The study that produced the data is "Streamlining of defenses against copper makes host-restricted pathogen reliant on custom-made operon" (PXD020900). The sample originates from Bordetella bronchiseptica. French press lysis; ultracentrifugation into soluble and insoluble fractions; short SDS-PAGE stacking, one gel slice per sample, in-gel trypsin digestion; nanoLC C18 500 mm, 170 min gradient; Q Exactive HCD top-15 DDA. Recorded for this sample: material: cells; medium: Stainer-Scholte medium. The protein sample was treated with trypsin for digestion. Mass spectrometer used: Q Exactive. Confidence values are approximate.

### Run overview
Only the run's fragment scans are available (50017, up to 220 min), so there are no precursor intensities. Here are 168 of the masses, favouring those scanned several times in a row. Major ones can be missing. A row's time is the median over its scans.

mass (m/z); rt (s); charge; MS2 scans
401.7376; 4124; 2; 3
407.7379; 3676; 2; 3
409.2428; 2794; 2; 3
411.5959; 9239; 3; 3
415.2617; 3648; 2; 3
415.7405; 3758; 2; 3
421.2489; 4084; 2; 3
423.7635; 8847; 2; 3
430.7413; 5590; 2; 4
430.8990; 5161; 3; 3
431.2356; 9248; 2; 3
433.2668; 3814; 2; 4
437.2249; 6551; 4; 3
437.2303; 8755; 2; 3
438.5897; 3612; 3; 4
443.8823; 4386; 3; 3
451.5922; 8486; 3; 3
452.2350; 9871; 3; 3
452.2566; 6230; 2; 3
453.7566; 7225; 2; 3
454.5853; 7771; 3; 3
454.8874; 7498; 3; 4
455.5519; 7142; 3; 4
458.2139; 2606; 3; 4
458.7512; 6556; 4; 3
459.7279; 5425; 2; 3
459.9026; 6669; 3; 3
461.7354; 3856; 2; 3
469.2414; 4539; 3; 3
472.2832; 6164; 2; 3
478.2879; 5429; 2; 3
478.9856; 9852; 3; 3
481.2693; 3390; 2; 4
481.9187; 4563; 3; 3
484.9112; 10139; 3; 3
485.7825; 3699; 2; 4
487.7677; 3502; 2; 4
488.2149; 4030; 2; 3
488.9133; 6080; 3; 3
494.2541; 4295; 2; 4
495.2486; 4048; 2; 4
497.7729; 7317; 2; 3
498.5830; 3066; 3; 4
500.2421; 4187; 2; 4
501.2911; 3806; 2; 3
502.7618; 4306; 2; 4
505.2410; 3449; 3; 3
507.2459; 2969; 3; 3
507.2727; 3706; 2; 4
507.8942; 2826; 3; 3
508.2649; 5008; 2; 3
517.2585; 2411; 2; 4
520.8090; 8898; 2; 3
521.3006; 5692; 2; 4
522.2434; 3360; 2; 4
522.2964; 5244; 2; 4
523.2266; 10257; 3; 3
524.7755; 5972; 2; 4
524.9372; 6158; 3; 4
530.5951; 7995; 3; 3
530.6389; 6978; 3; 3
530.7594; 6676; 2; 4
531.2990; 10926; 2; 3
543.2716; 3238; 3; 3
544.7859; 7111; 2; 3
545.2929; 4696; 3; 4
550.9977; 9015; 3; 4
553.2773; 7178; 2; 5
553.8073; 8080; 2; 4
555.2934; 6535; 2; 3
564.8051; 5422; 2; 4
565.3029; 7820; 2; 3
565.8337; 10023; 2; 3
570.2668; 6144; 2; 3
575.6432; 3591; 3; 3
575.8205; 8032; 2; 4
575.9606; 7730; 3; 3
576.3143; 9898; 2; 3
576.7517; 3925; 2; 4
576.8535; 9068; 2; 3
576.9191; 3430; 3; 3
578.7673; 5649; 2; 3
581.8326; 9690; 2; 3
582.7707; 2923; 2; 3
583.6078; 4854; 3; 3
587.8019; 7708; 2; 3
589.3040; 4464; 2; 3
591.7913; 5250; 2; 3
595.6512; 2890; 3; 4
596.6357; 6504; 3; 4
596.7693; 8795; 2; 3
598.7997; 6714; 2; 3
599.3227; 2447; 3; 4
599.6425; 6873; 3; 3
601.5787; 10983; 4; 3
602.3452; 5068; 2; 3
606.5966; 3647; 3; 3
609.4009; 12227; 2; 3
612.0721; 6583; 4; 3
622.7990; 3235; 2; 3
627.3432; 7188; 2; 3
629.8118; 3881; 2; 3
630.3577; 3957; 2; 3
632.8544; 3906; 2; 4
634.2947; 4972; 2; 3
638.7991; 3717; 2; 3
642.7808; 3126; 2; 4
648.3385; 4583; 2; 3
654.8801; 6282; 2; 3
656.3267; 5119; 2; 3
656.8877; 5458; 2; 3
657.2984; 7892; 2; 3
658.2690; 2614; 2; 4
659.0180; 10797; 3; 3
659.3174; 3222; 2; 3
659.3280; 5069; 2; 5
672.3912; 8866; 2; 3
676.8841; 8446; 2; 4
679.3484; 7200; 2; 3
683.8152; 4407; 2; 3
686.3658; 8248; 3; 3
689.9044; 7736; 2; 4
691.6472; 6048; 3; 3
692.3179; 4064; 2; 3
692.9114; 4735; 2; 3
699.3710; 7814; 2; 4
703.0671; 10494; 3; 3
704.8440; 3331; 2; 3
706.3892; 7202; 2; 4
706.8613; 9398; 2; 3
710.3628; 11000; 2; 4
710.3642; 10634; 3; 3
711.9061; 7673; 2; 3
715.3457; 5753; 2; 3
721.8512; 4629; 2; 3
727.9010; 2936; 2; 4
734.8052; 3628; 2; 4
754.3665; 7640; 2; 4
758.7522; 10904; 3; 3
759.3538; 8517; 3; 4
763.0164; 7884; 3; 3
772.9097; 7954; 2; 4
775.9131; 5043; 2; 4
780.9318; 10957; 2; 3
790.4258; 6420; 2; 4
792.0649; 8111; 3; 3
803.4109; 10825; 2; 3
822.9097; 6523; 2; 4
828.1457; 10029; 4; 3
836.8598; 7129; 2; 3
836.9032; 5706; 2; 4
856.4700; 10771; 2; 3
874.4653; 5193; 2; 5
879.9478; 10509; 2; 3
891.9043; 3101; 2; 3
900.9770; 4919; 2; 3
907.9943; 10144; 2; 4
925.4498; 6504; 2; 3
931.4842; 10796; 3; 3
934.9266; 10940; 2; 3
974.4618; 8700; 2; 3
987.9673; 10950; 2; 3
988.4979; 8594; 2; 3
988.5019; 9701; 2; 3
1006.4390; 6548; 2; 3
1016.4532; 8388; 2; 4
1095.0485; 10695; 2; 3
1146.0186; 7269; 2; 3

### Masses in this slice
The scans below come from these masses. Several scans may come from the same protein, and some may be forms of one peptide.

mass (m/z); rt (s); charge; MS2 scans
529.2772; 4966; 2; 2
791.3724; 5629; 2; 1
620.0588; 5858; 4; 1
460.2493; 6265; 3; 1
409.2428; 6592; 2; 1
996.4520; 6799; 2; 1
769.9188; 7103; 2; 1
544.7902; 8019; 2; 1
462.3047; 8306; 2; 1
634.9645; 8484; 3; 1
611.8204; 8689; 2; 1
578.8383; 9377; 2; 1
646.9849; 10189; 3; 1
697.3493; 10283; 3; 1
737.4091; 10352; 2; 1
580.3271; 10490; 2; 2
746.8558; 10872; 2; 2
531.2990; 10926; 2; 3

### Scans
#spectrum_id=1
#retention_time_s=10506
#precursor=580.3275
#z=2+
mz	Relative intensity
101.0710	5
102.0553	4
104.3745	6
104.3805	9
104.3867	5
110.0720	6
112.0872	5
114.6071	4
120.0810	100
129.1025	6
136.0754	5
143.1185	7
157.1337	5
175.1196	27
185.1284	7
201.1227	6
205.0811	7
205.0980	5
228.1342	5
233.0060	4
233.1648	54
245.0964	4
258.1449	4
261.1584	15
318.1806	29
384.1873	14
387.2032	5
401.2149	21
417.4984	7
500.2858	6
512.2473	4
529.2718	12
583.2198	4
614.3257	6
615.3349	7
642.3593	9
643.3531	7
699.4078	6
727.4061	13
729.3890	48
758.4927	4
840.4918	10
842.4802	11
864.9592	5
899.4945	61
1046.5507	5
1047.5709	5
Ions assigned: 175.1196: y1 +R; 401.2149: y3 +PE; 529.2718: y4 +Q; 642.3593: y5 +I; 729.3890: y6 +S; 842.4802: y7 +L; 899.4945: y8 +G; 1046.5507: y9 +F; 261.1584: b2 +LF; 318.1806: b3 +G; 384.1873: y3-NH3; 512.2473: y4-NH3; 500.2858: b5-H2O; 233.1648: a2; 201.1227: internal-LS; 205.0980: internal-FG; 258.1449: internal-GLS; 101.0710: imm Q; 102.0553: imm E; 112.0872: imm R-NH3; 120.0810: imm F
Likeliest peptide: LFGLSIQPER - firm
Protein: Putative phosphoenolpyruvate synthase regulatory protein (BB2621, Q7WJ78)

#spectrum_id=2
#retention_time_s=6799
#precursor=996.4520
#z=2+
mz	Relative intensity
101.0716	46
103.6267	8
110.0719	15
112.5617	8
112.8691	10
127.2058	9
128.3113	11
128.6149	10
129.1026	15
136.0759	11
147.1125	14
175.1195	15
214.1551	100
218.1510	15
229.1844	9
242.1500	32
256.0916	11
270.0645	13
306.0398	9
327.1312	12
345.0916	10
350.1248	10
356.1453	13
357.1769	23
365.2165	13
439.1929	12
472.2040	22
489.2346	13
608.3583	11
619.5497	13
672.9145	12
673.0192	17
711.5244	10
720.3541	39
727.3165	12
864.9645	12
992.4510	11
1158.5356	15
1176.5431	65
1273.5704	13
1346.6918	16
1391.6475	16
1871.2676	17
Ions assigned: -
Likeliest peptide: unassigned

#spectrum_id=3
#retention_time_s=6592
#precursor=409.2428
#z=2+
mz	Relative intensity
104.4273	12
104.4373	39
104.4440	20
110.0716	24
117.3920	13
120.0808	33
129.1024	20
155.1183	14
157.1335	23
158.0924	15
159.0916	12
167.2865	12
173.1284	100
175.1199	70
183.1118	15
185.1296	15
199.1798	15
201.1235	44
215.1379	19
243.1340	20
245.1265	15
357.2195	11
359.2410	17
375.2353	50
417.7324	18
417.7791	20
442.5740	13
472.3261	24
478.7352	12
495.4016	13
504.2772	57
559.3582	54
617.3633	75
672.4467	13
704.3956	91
Ions assigned: 175.1199: y1 +R; 375.2353: y3 +LS; 504.2772: y4 +E; 617.3633: y5 +L; 704.3956: y6 +S; 201.1235: b2 +LS; 158.0924: y1-NH3; 245.1265: y2-NH3; 183.1118: b2-H2O; 173.1284: a2; 215.1379: internal-LE-CO; 243.1340: internal-LE
Likeliest peptide: LSLELSR - firm
Protein: UvrABC system protein A (uvrA_2, A0ABR4RFJ4)

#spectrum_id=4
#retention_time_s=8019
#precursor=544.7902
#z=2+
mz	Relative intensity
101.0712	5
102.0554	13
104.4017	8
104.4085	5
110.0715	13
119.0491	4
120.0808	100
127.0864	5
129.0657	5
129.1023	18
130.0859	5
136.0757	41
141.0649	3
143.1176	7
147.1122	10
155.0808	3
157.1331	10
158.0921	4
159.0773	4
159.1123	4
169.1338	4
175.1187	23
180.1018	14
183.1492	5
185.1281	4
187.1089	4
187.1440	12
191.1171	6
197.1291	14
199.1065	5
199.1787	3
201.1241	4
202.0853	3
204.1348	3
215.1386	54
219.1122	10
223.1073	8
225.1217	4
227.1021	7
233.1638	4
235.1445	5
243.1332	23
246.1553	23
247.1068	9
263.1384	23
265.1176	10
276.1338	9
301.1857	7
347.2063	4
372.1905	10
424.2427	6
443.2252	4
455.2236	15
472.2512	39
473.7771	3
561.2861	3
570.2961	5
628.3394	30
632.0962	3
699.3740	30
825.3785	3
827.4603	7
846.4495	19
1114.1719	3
Ions assigned: 175.1187: y1 +R; 246.1553: y2 +A; 472.2512: y4 +PE; 628.3394: y6 +GV; 699.3740: y7 +A; 846.4495: y8 +F; 243.1332: b2 +EL; 158.0921: y1-NH3; 455.2236: y4-NH3; 225.1217: b2-H2O; 372.1905: b3-H2O; 443.2252: b4-H2O; 102.0554: a1; 215.1386: a2; 101.0712: internal-AG-CO; 129.0657: internal-AG; 169.1338: internal-VP-CO; 191.1171: internal-FA-CO; 197.1291: internal-VP; 199.1065: internal-PE-CO; 219.1122: internal-FA; 227.1021: internal-PE; 276.1338: internal-FAG; 120.0808: imm F
Likeliest peptide: ELFAGVPEAR - firm
Protein: UvrABC system protein A (uvrA_2, A0ABR4RFJ4)

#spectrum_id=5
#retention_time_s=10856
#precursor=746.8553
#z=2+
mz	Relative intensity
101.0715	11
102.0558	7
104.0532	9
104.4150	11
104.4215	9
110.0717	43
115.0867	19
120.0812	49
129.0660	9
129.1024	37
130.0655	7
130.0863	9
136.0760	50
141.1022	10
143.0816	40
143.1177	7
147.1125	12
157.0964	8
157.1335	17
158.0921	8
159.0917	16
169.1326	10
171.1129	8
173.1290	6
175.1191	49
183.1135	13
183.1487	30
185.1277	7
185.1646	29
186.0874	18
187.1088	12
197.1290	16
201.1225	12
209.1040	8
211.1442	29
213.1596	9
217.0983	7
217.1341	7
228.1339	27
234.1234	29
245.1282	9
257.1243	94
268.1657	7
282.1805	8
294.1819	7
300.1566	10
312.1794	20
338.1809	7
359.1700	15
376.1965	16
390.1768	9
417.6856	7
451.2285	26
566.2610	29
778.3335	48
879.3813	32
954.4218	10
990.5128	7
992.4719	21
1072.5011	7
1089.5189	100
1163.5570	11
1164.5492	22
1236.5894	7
Ions assigned: 175.1191: y1 +R; 451.2285: y3 +FE; 566.2610: y4 +D; 778.3335: y6 +PD; 879.3813: y7 +T; 992.4719: y8 +L; 1089.5189: y9 +P; 1236.5894: y10 +F; 143.0816: b2 +AA; 257.1243: b3 +N; 158.0921: y1-NH3; 1072.5011: y9-NH3; 115.0867: a2; 183.1487: internal-PL-CO; 186.0874: internal-AN; 211.1442: internal-PL; 217.1341: internal-FP-CO; 245.1282: internal-FP; 359.1700: internal-NFP; 102.0558: imm E; 120.0812: imm F
Likeliest peptide: AANFPLTPDDFER - firm
Protein: Putative phosphoenolpyruvate synthase regulatory protein (BB2621, Q7WJ78)

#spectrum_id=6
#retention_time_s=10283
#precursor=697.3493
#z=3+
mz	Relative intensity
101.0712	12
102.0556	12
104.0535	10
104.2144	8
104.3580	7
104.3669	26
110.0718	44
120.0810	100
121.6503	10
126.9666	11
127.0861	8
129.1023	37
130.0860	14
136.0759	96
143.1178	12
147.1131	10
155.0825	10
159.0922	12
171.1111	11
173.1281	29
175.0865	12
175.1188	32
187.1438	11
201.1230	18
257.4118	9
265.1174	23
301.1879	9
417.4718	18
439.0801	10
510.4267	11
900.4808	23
Ions assigned: -
Likeliest peptide: no confident match

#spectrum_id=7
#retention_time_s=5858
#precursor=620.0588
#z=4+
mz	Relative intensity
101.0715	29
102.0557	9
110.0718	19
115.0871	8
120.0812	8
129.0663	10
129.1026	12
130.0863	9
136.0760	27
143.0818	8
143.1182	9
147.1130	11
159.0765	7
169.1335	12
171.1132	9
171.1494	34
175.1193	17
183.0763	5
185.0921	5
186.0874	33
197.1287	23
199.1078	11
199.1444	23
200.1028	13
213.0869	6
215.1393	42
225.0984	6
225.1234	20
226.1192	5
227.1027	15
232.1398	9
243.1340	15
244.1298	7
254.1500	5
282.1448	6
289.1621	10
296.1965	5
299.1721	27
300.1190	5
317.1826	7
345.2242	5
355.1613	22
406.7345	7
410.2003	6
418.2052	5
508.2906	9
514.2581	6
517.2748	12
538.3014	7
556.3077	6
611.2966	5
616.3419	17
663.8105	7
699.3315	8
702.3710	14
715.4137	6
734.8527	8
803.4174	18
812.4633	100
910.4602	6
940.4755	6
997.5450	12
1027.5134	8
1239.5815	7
Ions assigned: 175.1193: y1 +R; 232.1398: y2 +G; 345.2242: y3 +L; 508.2906: y4 +Y; 702.3710: y6 +GH; 803.4174: y7 +T; 940.4755: y8 +H; 1027.5134: y9 +S; 514.2581: y9++; 1239.5815: y11 +PD; 663.8105: y12++ +S; 699.3315: y13++ +A; 734.8527: y14++ +A; 199.1444: b2 +VV; 556.3077: b6; 910.4602: b9 +PEQ; 611.2966: y11-H2O++; 538.3014: b6-H2O; 171.1494: a2; 299.1721: internal-VAQ; 300.1190: internal-SPD; 355.1613: internal-PEQ; 101.0715: imm Q; 102.0557: imm E; 110.0718: imm H; 136.0760: imm Y
Likeliest peptide: VVAQGTPEQVAASPDSHTGHYLGR - firm
Protein: UvrABC system protein A (uvrA_2, A0ABR4RFJ4)
Likely co-fragmented peptide: ELGQPVVVENR/2 at m/z 620.34, with 243.1340: b2; 289.1621: y2; 418.2052: y3; 517.2748: y4; 616.3419: y5; 715.4137: y6; 812.4633: y7; 997.5450: y9

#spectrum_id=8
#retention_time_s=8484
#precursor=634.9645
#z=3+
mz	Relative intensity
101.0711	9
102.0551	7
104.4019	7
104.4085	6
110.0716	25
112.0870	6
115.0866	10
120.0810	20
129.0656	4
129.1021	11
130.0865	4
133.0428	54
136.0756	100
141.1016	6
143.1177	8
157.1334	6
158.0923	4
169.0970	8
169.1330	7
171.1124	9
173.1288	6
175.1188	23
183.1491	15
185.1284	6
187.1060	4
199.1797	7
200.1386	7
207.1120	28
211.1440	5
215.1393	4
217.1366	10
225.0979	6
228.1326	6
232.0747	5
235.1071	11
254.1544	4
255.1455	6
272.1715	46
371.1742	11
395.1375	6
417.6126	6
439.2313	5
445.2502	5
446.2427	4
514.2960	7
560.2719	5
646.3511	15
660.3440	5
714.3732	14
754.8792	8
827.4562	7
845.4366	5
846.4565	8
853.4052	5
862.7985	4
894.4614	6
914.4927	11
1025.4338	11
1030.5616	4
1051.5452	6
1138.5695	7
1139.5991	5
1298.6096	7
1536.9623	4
Ions assigned: 175.1188: y1 +R; 272.1715: y2 +P; 514.2960: y4 +LE; 714.3732: y6 +AE; 827.4562: y7 +L; 914.4927: y8 +S; 1051.5452: y9 +H; 1138.5695: y10 +S; 1298.6096: y11 +C(cam); 754.8792: y13++ +PI; 235.1071: b2 +YA; 395.1375: b3 +C(cam); 158.0923: y1-NH3; 255.1455: y2-NH3; 207.1120: a2; 157.1334: internal-LA-CO; 183.1491: internal-PI-CO; 185.1284: internal-LA; 211.1440: internal-PI; 225.0979: internal-SH; 232.0747: internal-AC(cam); 371.1742: internal-C(cam)PI; 102.0551: imm E; 110.0716: imm H; 112.0870: imm R-NH3; 133.0428: imm C(cam); 136.0756: imm Y
Likeliest peptide: YAC(cam)PIC(cam)SHSLAELEPR - firm
Protein: UvrABC system protein A (uvrA_2, A0ABR4RFJ4)

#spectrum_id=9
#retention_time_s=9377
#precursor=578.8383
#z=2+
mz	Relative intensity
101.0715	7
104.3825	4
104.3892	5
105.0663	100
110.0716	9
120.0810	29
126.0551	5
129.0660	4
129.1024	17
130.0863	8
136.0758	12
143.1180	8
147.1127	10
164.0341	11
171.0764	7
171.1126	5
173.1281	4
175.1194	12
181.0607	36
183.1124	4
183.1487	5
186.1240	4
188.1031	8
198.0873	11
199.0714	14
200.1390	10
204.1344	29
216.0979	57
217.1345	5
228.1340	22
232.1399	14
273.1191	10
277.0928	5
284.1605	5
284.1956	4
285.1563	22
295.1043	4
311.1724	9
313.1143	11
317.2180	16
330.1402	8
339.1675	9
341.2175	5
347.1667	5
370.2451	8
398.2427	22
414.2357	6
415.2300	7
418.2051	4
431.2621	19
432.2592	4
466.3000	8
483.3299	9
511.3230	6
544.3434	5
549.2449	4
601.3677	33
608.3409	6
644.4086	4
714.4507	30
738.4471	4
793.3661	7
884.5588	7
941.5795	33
Ions assigned: 147.1127: y1 +K; 204.1344: y2 +G; 317.2180: y3 +I; 431.2621: y4 +N; 544.3434: y5 +L; 601.3677: y6 +G; 714.4507: y7 +L; 884.5588: y9 +GI; 941.5795: y10 +G; 216.0979: b2 +SQ; 273.1191: b3 +G; 330.1402: b4 +G; 129.1024: y1-H2O; 130.0863: y1-NH3; 186.1240: y2-H2O; 414.2357: y4-NH3; 198.0873: b2-H2O; 199.0714: b2-NH3; 313.1143: b4-NH3; 188.1031: a2; 228.1340: internal-GGI; 284.1956: internal-GIL; 285.1563: internal-GLN; 341.2175: internal-LNI; 398.2427: internal-LGLN; 101.0715: imm Q
Likeliest peptide: SQGGILGLNIGK - firm
Protein: Dihydroorotate dehydrogenase (quinone) (pyrD, Q7WGE4)

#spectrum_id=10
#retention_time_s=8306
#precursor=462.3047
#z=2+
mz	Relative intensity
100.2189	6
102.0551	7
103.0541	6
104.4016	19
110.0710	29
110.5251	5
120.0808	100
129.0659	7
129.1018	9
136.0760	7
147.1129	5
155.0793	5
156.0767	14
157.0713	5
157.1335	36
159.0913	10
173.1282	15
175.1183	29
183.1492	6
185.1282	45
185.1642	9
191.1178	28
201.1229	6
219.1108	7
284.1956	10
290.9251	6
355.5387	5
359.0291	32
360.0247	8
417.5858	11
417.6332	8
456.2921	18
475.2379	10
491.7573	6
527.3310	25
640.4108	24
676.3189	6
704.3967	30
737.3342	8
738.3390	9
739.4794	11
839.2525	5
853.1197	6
Ions assigned: 175.1183: y1 +R; 456.2921: y4 +PIA; 527.3310: y5 +A; 640.4108: y6 +L; 739.4794: y7 +V; 185.1282: b2 +LA; 284.1956: b3 +V; 157.1335: a2
Likeliest peptide: LAVLAPIAR - firm
Protein: UvrABC system protein A (uvrA_2, A0ABR4RFJ4)

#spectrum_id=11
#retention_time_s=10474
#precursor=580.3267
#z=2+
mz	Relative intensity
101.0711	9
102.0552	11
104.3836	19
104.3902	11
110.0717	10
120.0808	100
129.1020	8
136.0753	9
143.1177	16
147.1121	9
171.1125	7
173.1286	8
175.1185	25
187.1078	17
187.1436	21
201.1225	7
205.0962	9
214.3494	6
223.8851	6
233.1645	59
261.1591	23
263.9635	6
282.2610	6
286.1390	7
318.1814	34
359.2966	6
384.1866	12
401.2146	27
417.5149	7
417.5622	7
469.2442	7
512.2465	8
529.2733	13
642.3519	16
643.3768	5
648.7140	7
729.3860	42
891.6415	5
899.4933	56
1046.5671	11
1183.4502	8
The same precursor as scan 1. Recurring here: that scan's b3, y1, y3, y4, y5, y6, y8 and y9.
Ions assigned: 175.1185: y1 +R; 401.2146: y3 +PE; 529.2733: y4 +Q; 642.3519: y5 +I; 729.3860: y6 +S; 899.4933: y8 +GL; 1046.5671: y9 +F; 261.1591: b2 +LF; 318.1814: b3 +G; 384.1866: y3-NH3; 512.2465: y4-NH3; 233.1645: a2; 143.1177: internal-GL-CO; 171.1125: internal-GL; 173.1286: internal-LS-CO; 201.1225: internal-LS; 205.0962: internal-FG; 101.0711: imm Q; 102.0552: imm E; 120.0808: imm F
Likeliest peptide: LFGLSIQPER - firm
Protein: Putative phosphoenolpyruvate synthase regulatory protein (BB2621, Q7WJ78)

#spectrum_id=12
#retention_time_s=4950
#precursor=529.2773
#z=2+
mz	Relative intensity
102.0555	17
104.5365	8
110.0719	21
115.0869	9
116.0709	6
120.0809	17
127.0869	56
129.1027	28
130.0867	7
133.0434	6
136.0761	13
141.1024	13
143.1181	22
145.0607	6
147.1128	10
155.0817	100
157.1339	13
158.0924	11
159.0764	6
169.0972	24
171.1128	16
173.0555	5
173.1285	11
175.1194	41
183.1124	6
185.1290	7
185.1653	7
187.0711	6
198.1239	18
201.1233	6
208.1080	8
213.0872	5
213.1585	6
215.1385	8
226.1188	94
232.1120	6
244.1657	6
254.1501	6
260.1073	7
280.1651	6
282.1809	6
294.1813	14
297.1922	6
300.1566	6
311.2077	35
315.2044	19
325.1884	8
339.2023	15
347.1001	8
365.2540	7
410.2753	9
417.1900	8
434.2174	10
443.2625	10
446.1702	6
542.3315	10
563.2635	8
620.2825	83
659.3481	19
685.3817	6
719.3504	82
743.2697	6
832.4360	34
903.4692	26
Ions assigned: 175.1194: y1 +R; 434.2174: y3 +C(cam)V; 563.2635: y4 +E; 620.2825: y5 +G; 719.3504: y6 +V; 832.4360: y7 +L; 903.4692: y8 +A; 155.0817: b2 +GP; 226.1188: b3 +A; 339.2023: b4 +L; 158.0924: y1-NH3; 417.1900: y3-NH3; 208.1080: b3-H2O; 127.0869: a2; 198.1239: a3; 311.2077: a4; 141.1024: internal-PA-CO; 157.1339: internal-AL-CO; 159.0764: internal-GE-CO; 169.0972: internal-PA; 185.1290: internal-AL; 185.1653: internal-LV-CO; 187.0711: internal-GE; 213.1585: internal-LV; 232.1120: internal-C(cam)V-CO; 260.1073: internal-C(cam)V; 282.1809: internal-PAL; 347.1001: internal-GEC(cam); 446.1702: internal-VGEC(cam); 102.0555: imm E; 133.0434: imm C(cam)
Likeliest peptide: GPALVGEC(cam)VR - firm
Protein: Dihydroorotate dehydrogenase (quinone) (pyrD, Q7WGE4)

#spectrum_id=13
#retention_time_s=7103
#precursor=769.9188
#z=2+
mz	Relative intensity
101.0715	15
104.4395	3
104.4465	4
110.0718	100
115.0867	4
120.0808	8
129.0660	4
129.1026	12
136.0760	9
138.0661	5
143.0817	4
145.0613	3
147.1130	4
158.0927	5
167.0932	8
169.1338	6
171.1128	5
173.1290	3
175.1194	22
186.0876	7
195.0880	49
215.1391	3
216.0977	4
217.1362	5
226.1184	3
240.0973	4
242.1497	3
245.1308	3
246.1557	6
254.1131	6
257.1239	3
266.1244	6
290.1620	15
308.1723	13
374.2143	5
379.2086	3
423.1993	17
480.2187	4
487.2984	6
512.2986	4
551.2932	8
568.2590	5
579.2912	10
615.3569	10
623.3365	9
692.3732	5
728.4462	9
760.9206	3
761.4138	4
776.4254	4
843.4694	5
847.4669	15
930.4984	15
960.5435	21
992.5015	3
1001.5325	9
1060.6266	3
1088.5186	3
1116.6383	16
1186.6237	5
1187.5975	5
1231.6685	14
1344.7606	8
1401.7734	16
Ions assigned: 175.1194: y1 +R; 246.1557: y2 +A; 776.4254: y7; 847.4669: y8 +A; 960.5435: y9 +I; 1116.6383: y11 +GV; 1231.6685: y12 +D; 1344.7606: y13 +I; 1401.7734: y14 +G; 195.0880: b2 +HG; 308.1723: b3 +I; 423.1993: b4 +D; 480.2187: b5 +G; 579.2912: b6 +V; 692.3732: b7 +I; 158.0927: y1-NH3; 290.1620: b3-H2O; 167.0932: a2; 551.2932: a6; 760.9206: parent-H2O++; 761.4138: parent-NH3++; 171.1128: internal-GI; 215.1391: internal-TL; 216.0977: internal-TN; 110.0718: imm H
Likeliest peptide: HGIDGVIATNTTLAR - firm
Protein: Dihydroorotate dehydrogenase (quinone) (pyrD, Q7WGE4)
Likely co-fragmented peptide: IMIHQPSGGAQGQASDIQIQAR/3 at m/z 769.39, with 245.1308: b2; 374.2143: y3; 487.2984: y4; 615.3569: y5; 623.3365: b5; 728.4462: y6; 843.4694: y7; 930.4984: y8; 992.5015: b10; 1001.5325: y9; 1186.6237: y11

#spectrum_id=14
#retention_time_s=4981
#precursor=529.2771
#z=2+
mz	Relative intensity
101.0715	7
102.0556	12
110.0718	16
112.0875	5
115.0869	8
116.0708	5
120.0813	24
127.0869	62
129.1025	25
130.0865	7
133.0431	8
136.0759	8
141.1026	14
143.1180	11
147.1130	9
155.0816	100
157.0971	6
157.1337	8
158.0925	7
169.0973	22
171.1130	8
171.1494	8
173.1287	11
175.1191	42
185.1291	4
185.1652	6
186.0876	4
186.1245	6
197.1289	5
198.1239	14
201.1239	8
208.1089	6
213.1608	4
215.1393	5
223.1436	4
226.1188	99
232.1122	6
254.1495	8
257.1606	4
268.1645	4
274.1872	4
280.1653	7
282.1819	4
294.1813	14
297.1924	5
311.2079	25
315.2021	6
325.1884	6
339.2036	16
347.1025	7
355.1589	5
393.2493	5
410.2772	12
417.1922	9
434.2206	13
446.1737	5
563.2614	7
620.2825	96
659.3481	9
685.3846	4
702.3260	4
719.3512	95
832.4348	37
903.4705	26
Same precursor as scan 12. Shared peaks include that scan's b4, y1, y3, y4, y5, y6, y7 and y8.
Ions assigned: 175.1191: y1 +R; 274.1872: y2 +V; 434.2206: y3 +C(cam); 563.2614: y4 +E; 620.2825: y5 +G; 719.3512: y6 +V; 832.4348: y7 +L; 903.4705: y8 +A; 155.0816: b2 +GP; 226.1188: b3 +A; 339.2036: b4 +L; 158.0925: y1-NH3; 257.1606: y2-NH3; 417.1922: y3-NH3; 702.3260: y6-NH3; 208.1089: b3-H2O; 127.0869: a2; 198.1239: a3; 311.2079: a4; 129.1025: internal-VG-CO; 141.1026: internal-PA-CO; 157.0971: internal-VG; 157.1337: internal-AL-CO; 169.0973: internal-PA; 185.1291: internal-AL; 185.1652: internal-LV-CO; 213.1608: internal-LV; 282.1819: internal-PAL; 347.1025: internal-GEC(cam); 446.1737: internal-VGEC(cam); 102.0556: imm E; 112.0875: imm R-NH3; 133.0431: imm C(cam)
Likeliest peptide: GPALVGEC(cam)VR - firm
Protein: Dihydroorotate dehydrogenase (quinone) (pyrD, Q7WGE4)

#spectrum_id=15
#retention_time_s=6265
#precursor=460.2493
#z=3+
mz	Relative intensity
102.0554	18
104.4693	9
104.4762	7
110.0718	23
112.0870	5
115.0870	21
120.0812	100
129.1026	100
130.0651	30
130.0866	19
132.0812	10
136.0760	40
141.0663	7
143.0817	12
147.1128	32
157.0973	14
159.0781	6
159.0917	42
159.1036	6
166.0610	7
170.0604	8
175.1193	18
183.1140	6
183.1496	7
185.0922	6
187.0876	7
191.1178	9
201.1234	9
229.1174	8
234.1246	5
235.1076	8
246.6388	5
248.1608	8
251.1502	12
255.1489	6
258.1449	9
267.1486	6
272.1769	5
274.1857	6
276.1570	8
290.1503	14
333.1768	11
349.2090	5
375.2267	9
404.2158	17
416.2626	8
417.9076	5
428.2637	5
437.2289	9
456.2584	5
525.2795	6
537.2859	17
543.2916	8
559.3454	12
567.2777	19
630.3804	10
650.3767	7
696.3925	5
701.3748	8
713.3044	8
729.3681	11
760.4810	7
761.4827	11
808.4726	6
Ions assigned: 147.1128: y1 +K; 248.1608: y2 +T; 349.2090: y3 +T; 537.2859: y5 +ST; 650.3767: y6 +L; 456.2584: b4; 543.2916: b5 +S; 729.3681: b6 +W; 129.1026: y1-H2O; 130.0866: y1-NH3; 525.2795: b5-H2O; 428.2637: a4; 701.3748: a6; 102.0554: imm E; 112.0870: imm R-NH3; 159.0917: imm W
Likeliest peptide: REGISWLSTTTK - firm
Protein: Putative phosphoenolpyruvate synthase regulatory protein (BB2621, Q7WJ78)
Likely co-fragmented peptide: IHWM(ox)EVYAGEK/3 at m/z 460.22, with 251.1502: b2; 276.1570: y2; 333.1768: y3; 404.2158: y4; 437.2289: b3; 567.2777: y5; 713.3044: b5

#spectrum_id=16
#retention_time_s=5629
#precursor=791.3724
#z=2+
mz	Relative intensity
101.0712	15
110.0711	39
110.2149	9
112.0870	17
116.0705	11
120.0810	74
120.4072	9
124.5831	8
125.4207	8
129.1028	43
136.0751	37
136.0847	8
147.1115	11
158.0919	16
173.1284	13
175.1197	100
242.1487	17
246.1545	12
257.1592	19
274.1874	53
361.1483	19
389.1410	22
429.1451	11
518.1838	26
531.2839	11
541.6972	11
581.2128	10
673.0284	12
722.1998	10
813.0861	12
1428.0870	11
Ions assigned: -
Likeliest peptide: unidentified

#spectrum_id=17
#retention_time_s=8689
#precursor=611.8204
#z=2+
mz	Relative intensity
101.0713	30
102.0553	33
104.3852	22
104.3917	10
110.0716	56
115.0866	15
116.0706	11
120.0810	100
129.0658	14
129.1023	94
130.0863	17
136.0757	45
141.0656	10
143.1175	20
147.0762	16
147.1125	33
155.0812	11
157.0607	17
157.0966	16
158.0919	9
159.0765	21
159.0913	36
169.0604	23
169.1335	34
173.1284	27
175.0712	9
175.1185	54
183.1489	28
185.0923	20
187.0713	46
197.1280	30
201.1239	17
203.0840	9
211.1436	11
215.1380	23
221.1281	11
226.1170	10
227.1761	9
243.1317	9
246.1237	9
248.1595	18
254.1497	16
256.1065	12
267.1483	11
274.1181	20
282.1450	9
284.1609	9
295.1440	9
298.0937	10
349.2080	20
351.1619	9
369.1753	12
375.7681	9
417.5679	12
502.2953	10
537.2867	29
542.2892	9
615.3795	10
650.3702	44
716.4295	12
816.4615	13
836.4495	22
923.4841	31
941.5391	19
Compared with scan 15, the neutral mass is about 156.10 Da lighter. Recurring here: that scan's y1, y2, y3, y5 and y6.
Ions assigned: 147.1125: y1 +K; 248.1595: y2 +T; 349.2080: y3 +T; 537.2867: y5 +ST; 650.3702: y6 +L; 836.4495: y7 +W; 923.4841: y8 +S; 187.0713: b2 +EG; 129.1023: y1-H2O; 130.0863: y1-NH3; 169.0604: b2-H2O; 282.1450: b3-H2O; 369.1753: b4-H2O; 102.0553: a1; 159.0765: a2; 159.0913: imm W
Likeliest peptide: EGISWLSTTTK - firm
Protein: Putative phosphoenolpyruvate synthase regulatory protein (BB2621, Q7WJ78)
Likely co-fragmented peptide: SSSPVFFVSQHC(cam)HPQTLEVVR/4 at m/z 611.06, with 175.0712: b2; 175.1185: y1; 502.2953: y4; 615.3795: y5; 716.4295: y6; 941.5391: y8

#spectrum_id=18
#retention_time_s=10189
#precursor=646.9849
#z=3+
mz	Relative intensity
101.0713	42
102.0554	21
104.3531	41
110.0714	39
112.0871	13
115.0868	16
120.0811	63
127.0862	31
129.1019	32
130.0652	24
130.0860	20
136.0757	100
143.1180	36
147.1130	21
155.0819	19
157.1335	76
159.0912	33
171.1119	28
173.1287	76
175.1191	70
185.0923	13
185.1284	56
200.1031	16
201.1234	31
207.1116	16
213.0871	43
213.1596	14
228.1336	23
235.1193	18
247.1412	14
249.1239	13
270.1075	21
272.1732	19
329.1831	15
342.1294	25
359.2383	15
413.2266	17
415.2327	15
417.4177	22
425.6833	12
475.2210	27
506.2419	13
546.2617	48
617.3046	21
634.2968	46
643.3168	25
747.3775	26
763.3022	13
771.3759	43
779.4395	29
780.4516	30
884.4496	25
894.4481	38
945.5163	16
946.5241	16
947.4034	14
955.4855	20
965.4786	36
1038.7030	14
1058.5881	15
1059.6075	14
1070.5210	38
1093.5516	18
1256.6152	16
Ions assigned: -
Likeliest peptide: unidentified

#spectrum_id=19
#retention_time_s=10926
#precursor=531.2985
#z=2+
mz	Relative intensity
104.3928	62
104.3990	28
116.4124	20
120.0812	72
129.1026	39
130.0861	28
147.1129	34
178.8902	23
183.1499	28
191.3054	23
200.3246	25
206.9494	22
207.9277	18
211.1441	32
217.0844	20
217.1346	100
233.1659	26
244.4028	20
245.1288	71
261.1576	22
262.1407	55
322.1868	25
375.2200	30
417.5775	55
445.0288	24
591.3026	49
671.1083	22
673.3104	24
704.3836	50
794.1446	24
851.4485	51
Ions assigned: 147.1129: y1 +K; 262.1407: y2 +D; 375.2200: y3 +L; 591.3026: y5 +DT; 704.3836: y6 +I; 851.4485: y7 +F; 211.1441: b2 +LP; 129.1026: y1-H2O; 130.0861: y1-NH3; 183.1499: a2; 120.0812: imm F
Likeliest peptide: LPFIDTLDK - firm
Protein: Putative phosphoenolpyruvate synthase regulatory protein (BB2621, Q7WJ78)

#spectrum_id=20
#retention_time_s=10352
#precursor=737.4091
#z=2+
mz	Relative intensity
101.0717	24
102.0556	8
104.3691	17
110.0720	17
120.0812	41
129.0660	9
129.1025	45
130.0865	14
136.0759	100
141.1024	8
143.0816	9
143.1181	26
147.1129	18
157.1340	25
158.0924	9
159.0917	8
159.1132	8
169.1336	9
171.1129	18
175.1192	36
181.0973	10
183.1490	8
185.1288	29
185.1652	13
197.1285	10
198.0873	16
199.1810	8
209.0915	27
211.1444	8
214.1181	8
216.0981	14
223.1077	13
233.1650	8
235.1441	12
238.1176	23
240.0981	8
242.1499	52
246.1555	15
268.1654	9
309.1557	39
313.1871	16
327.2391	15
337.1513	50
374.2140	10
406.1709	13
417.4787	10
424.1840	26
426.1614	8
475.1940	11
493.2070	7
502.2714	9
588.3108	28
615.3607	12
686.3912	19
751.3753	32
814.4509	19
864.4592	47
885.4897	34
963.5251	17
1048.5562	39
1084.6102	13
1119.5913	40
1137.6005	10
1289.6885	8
Ions assigned: 175.1192: y1 +R; 374.2140: y4 +AAG; 502.2714: y5 +Q; 615.3607: y6 +L; 686.3912: y7 +A; 814.4509: y8 +Q; 885.4897: y9 +A; 1048.5562: y10 +Y; 1119.5913: y11 +A; 1289.6885: y13 +GI; 185.1288: b2 +AL; 242.1499: b3 +G; 158.0924: y1-NH3; 157.1340: a2; 313.1871: internal-QAL; 101.0717: imm Q; 136.0759: imm Y
Likeliest peptide: ALGIAYAQALQAAGR - firm
Protein: Peptidase, M48 family (L490_3807, A0ABR4RBN6)

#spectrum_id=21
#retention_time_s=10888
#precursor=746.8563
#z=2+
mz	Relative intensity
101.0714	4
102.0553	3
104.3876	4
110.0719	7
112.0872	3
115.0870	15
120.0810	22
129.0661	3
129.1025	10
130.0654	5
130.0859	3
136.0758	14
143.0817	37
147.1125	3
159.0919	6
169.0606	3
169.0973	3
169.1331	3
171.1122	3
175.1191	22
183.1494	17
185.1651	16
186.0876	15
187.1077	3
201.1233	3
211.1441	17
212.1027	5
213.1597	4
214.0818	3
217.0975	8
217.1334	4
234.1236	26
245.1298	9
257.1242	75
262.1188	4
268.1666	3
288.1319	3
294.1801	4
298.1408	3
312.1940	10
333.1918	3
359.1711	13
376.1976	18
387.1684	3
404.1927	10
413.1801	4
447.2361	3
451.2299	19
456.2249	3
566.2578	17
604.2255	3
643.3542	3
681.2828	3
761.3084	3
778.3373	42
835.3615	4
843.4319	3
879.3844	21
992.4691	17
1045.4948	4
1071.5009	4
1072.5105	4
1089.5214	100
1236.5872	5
Same precursor as scan 5. Shared peaks include that scan's y1, y3, y4, y6, y7, y8, y9 and y10.
Ions assigned: 175.1191: y1 +R; 451.2299: y3 +FE; 566.2578: y4 +D; 681.2828: y5 +D; 778.3373: y6 +P; 879.3844: y7 +T; 992.4691: y8 +L; 1089.5214: y9 +P; 1236.5872: y10 +F; 143.0817: b2 +AA; 257.1242: b3 +N; 404.1927: b4 +F; 761.3084: y6-NH3; 1071.5009: y9-H2O; 387.1684: b4-NH3; 115.0870: a2; 376.1976: a4; 183.1494: internal-PL-CO; 186.0876: internal-AN; 211.1441: internal-PL; 217.1334: internal-FP-CO; 234.1236: internal-NF-CO; 245.1298: internal-FP; 262.1188: internal-NF; 294.1801: internal-PLT-H2O; 312.1940: internal-PLT; 359.1711: internal-NFP; 604.2255: internal-PDDFE; 102.0553: imm E; 112.0872: imm R-NH3; 120.0810: imm F; 1072.5105: y9-H2O iso1
Likeliest peptide: AANFPLTPDDFER - firm
Protein: Putative phosphoenolpyruvate synthase regulatory protein (BB2621, Q7WJ78)

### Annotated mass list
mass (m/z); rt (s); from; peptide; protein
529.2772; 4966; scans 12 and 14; GPALVGEC(cam)VR; pyrD
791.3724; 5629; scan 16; unknown; -
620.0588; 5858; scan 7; VVAQGTPEQVAASPDSHTGHYLGR; UvrABC system protein A (A0ABR4RFJ4)
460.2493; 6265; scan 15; REGISWLSTTTK; BB2621
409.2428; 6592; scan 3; LSLELSR; UvrABC system protein A (A0ABR4RFJ4)
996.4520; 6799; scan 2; unknown; -
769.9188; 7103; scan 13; HGIDGVIATNTTLAR; pyrD
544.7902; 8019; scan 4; ELFAGVPEAR; UvrABC system protein A (A0ABR4RFJ4)
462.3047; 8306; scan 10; LAVLAPIAR; UvrABC system protein A (A0ABR4RFJ4)
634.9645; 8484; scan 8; YAC(cam)PIC(cam)SHSLAELEPR; UvrABC system protein A (A0ABR4RFJ4)
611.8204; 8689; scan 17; EGISWLSTTTK; BB2621
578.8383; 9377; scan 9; SQGGILGLNIGK; pyrD
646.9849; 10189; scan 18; unknown; -
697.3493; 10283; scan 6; unknown; -
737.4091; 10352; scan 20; ALGIAYAQALQAAGR; Peptidase, M48 family (A0ABR4RBN6)
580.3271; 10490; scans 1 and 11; LFGLSIQPER; BB2621
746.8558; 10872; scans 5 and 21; AANFPLTPDDFER; BB2621
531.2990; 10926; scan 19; LPFIDTLDK; BB2621

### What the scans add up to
- Scans 1, 5, 11, 15, 17, 19 and 21: 5 peptides of Putative phosphoenolpyruvate synthase regulatory protein (BB2621, Q7WJ78). These scans cover residues 42-50, 178-190, 204-213 and 246-257 of its 275 residues.
- Scans 3, 4, 7, 8 and 10: 5 peptides of UvrABC system protein A (uvrA_2, A0ABR4RFJ4). These scans cover residues 148-156, 249-264, 719-728, 846-852 and 921-944 of its 952 residues.
- Scans 9, 12, 13 and 14: 3 peptides of Dihydroorotate dehydrogenase (quinone) (pyrD, Q7WGE4). These scans cover residues 139-150, 245-259 and 333-342 of its 349 residues.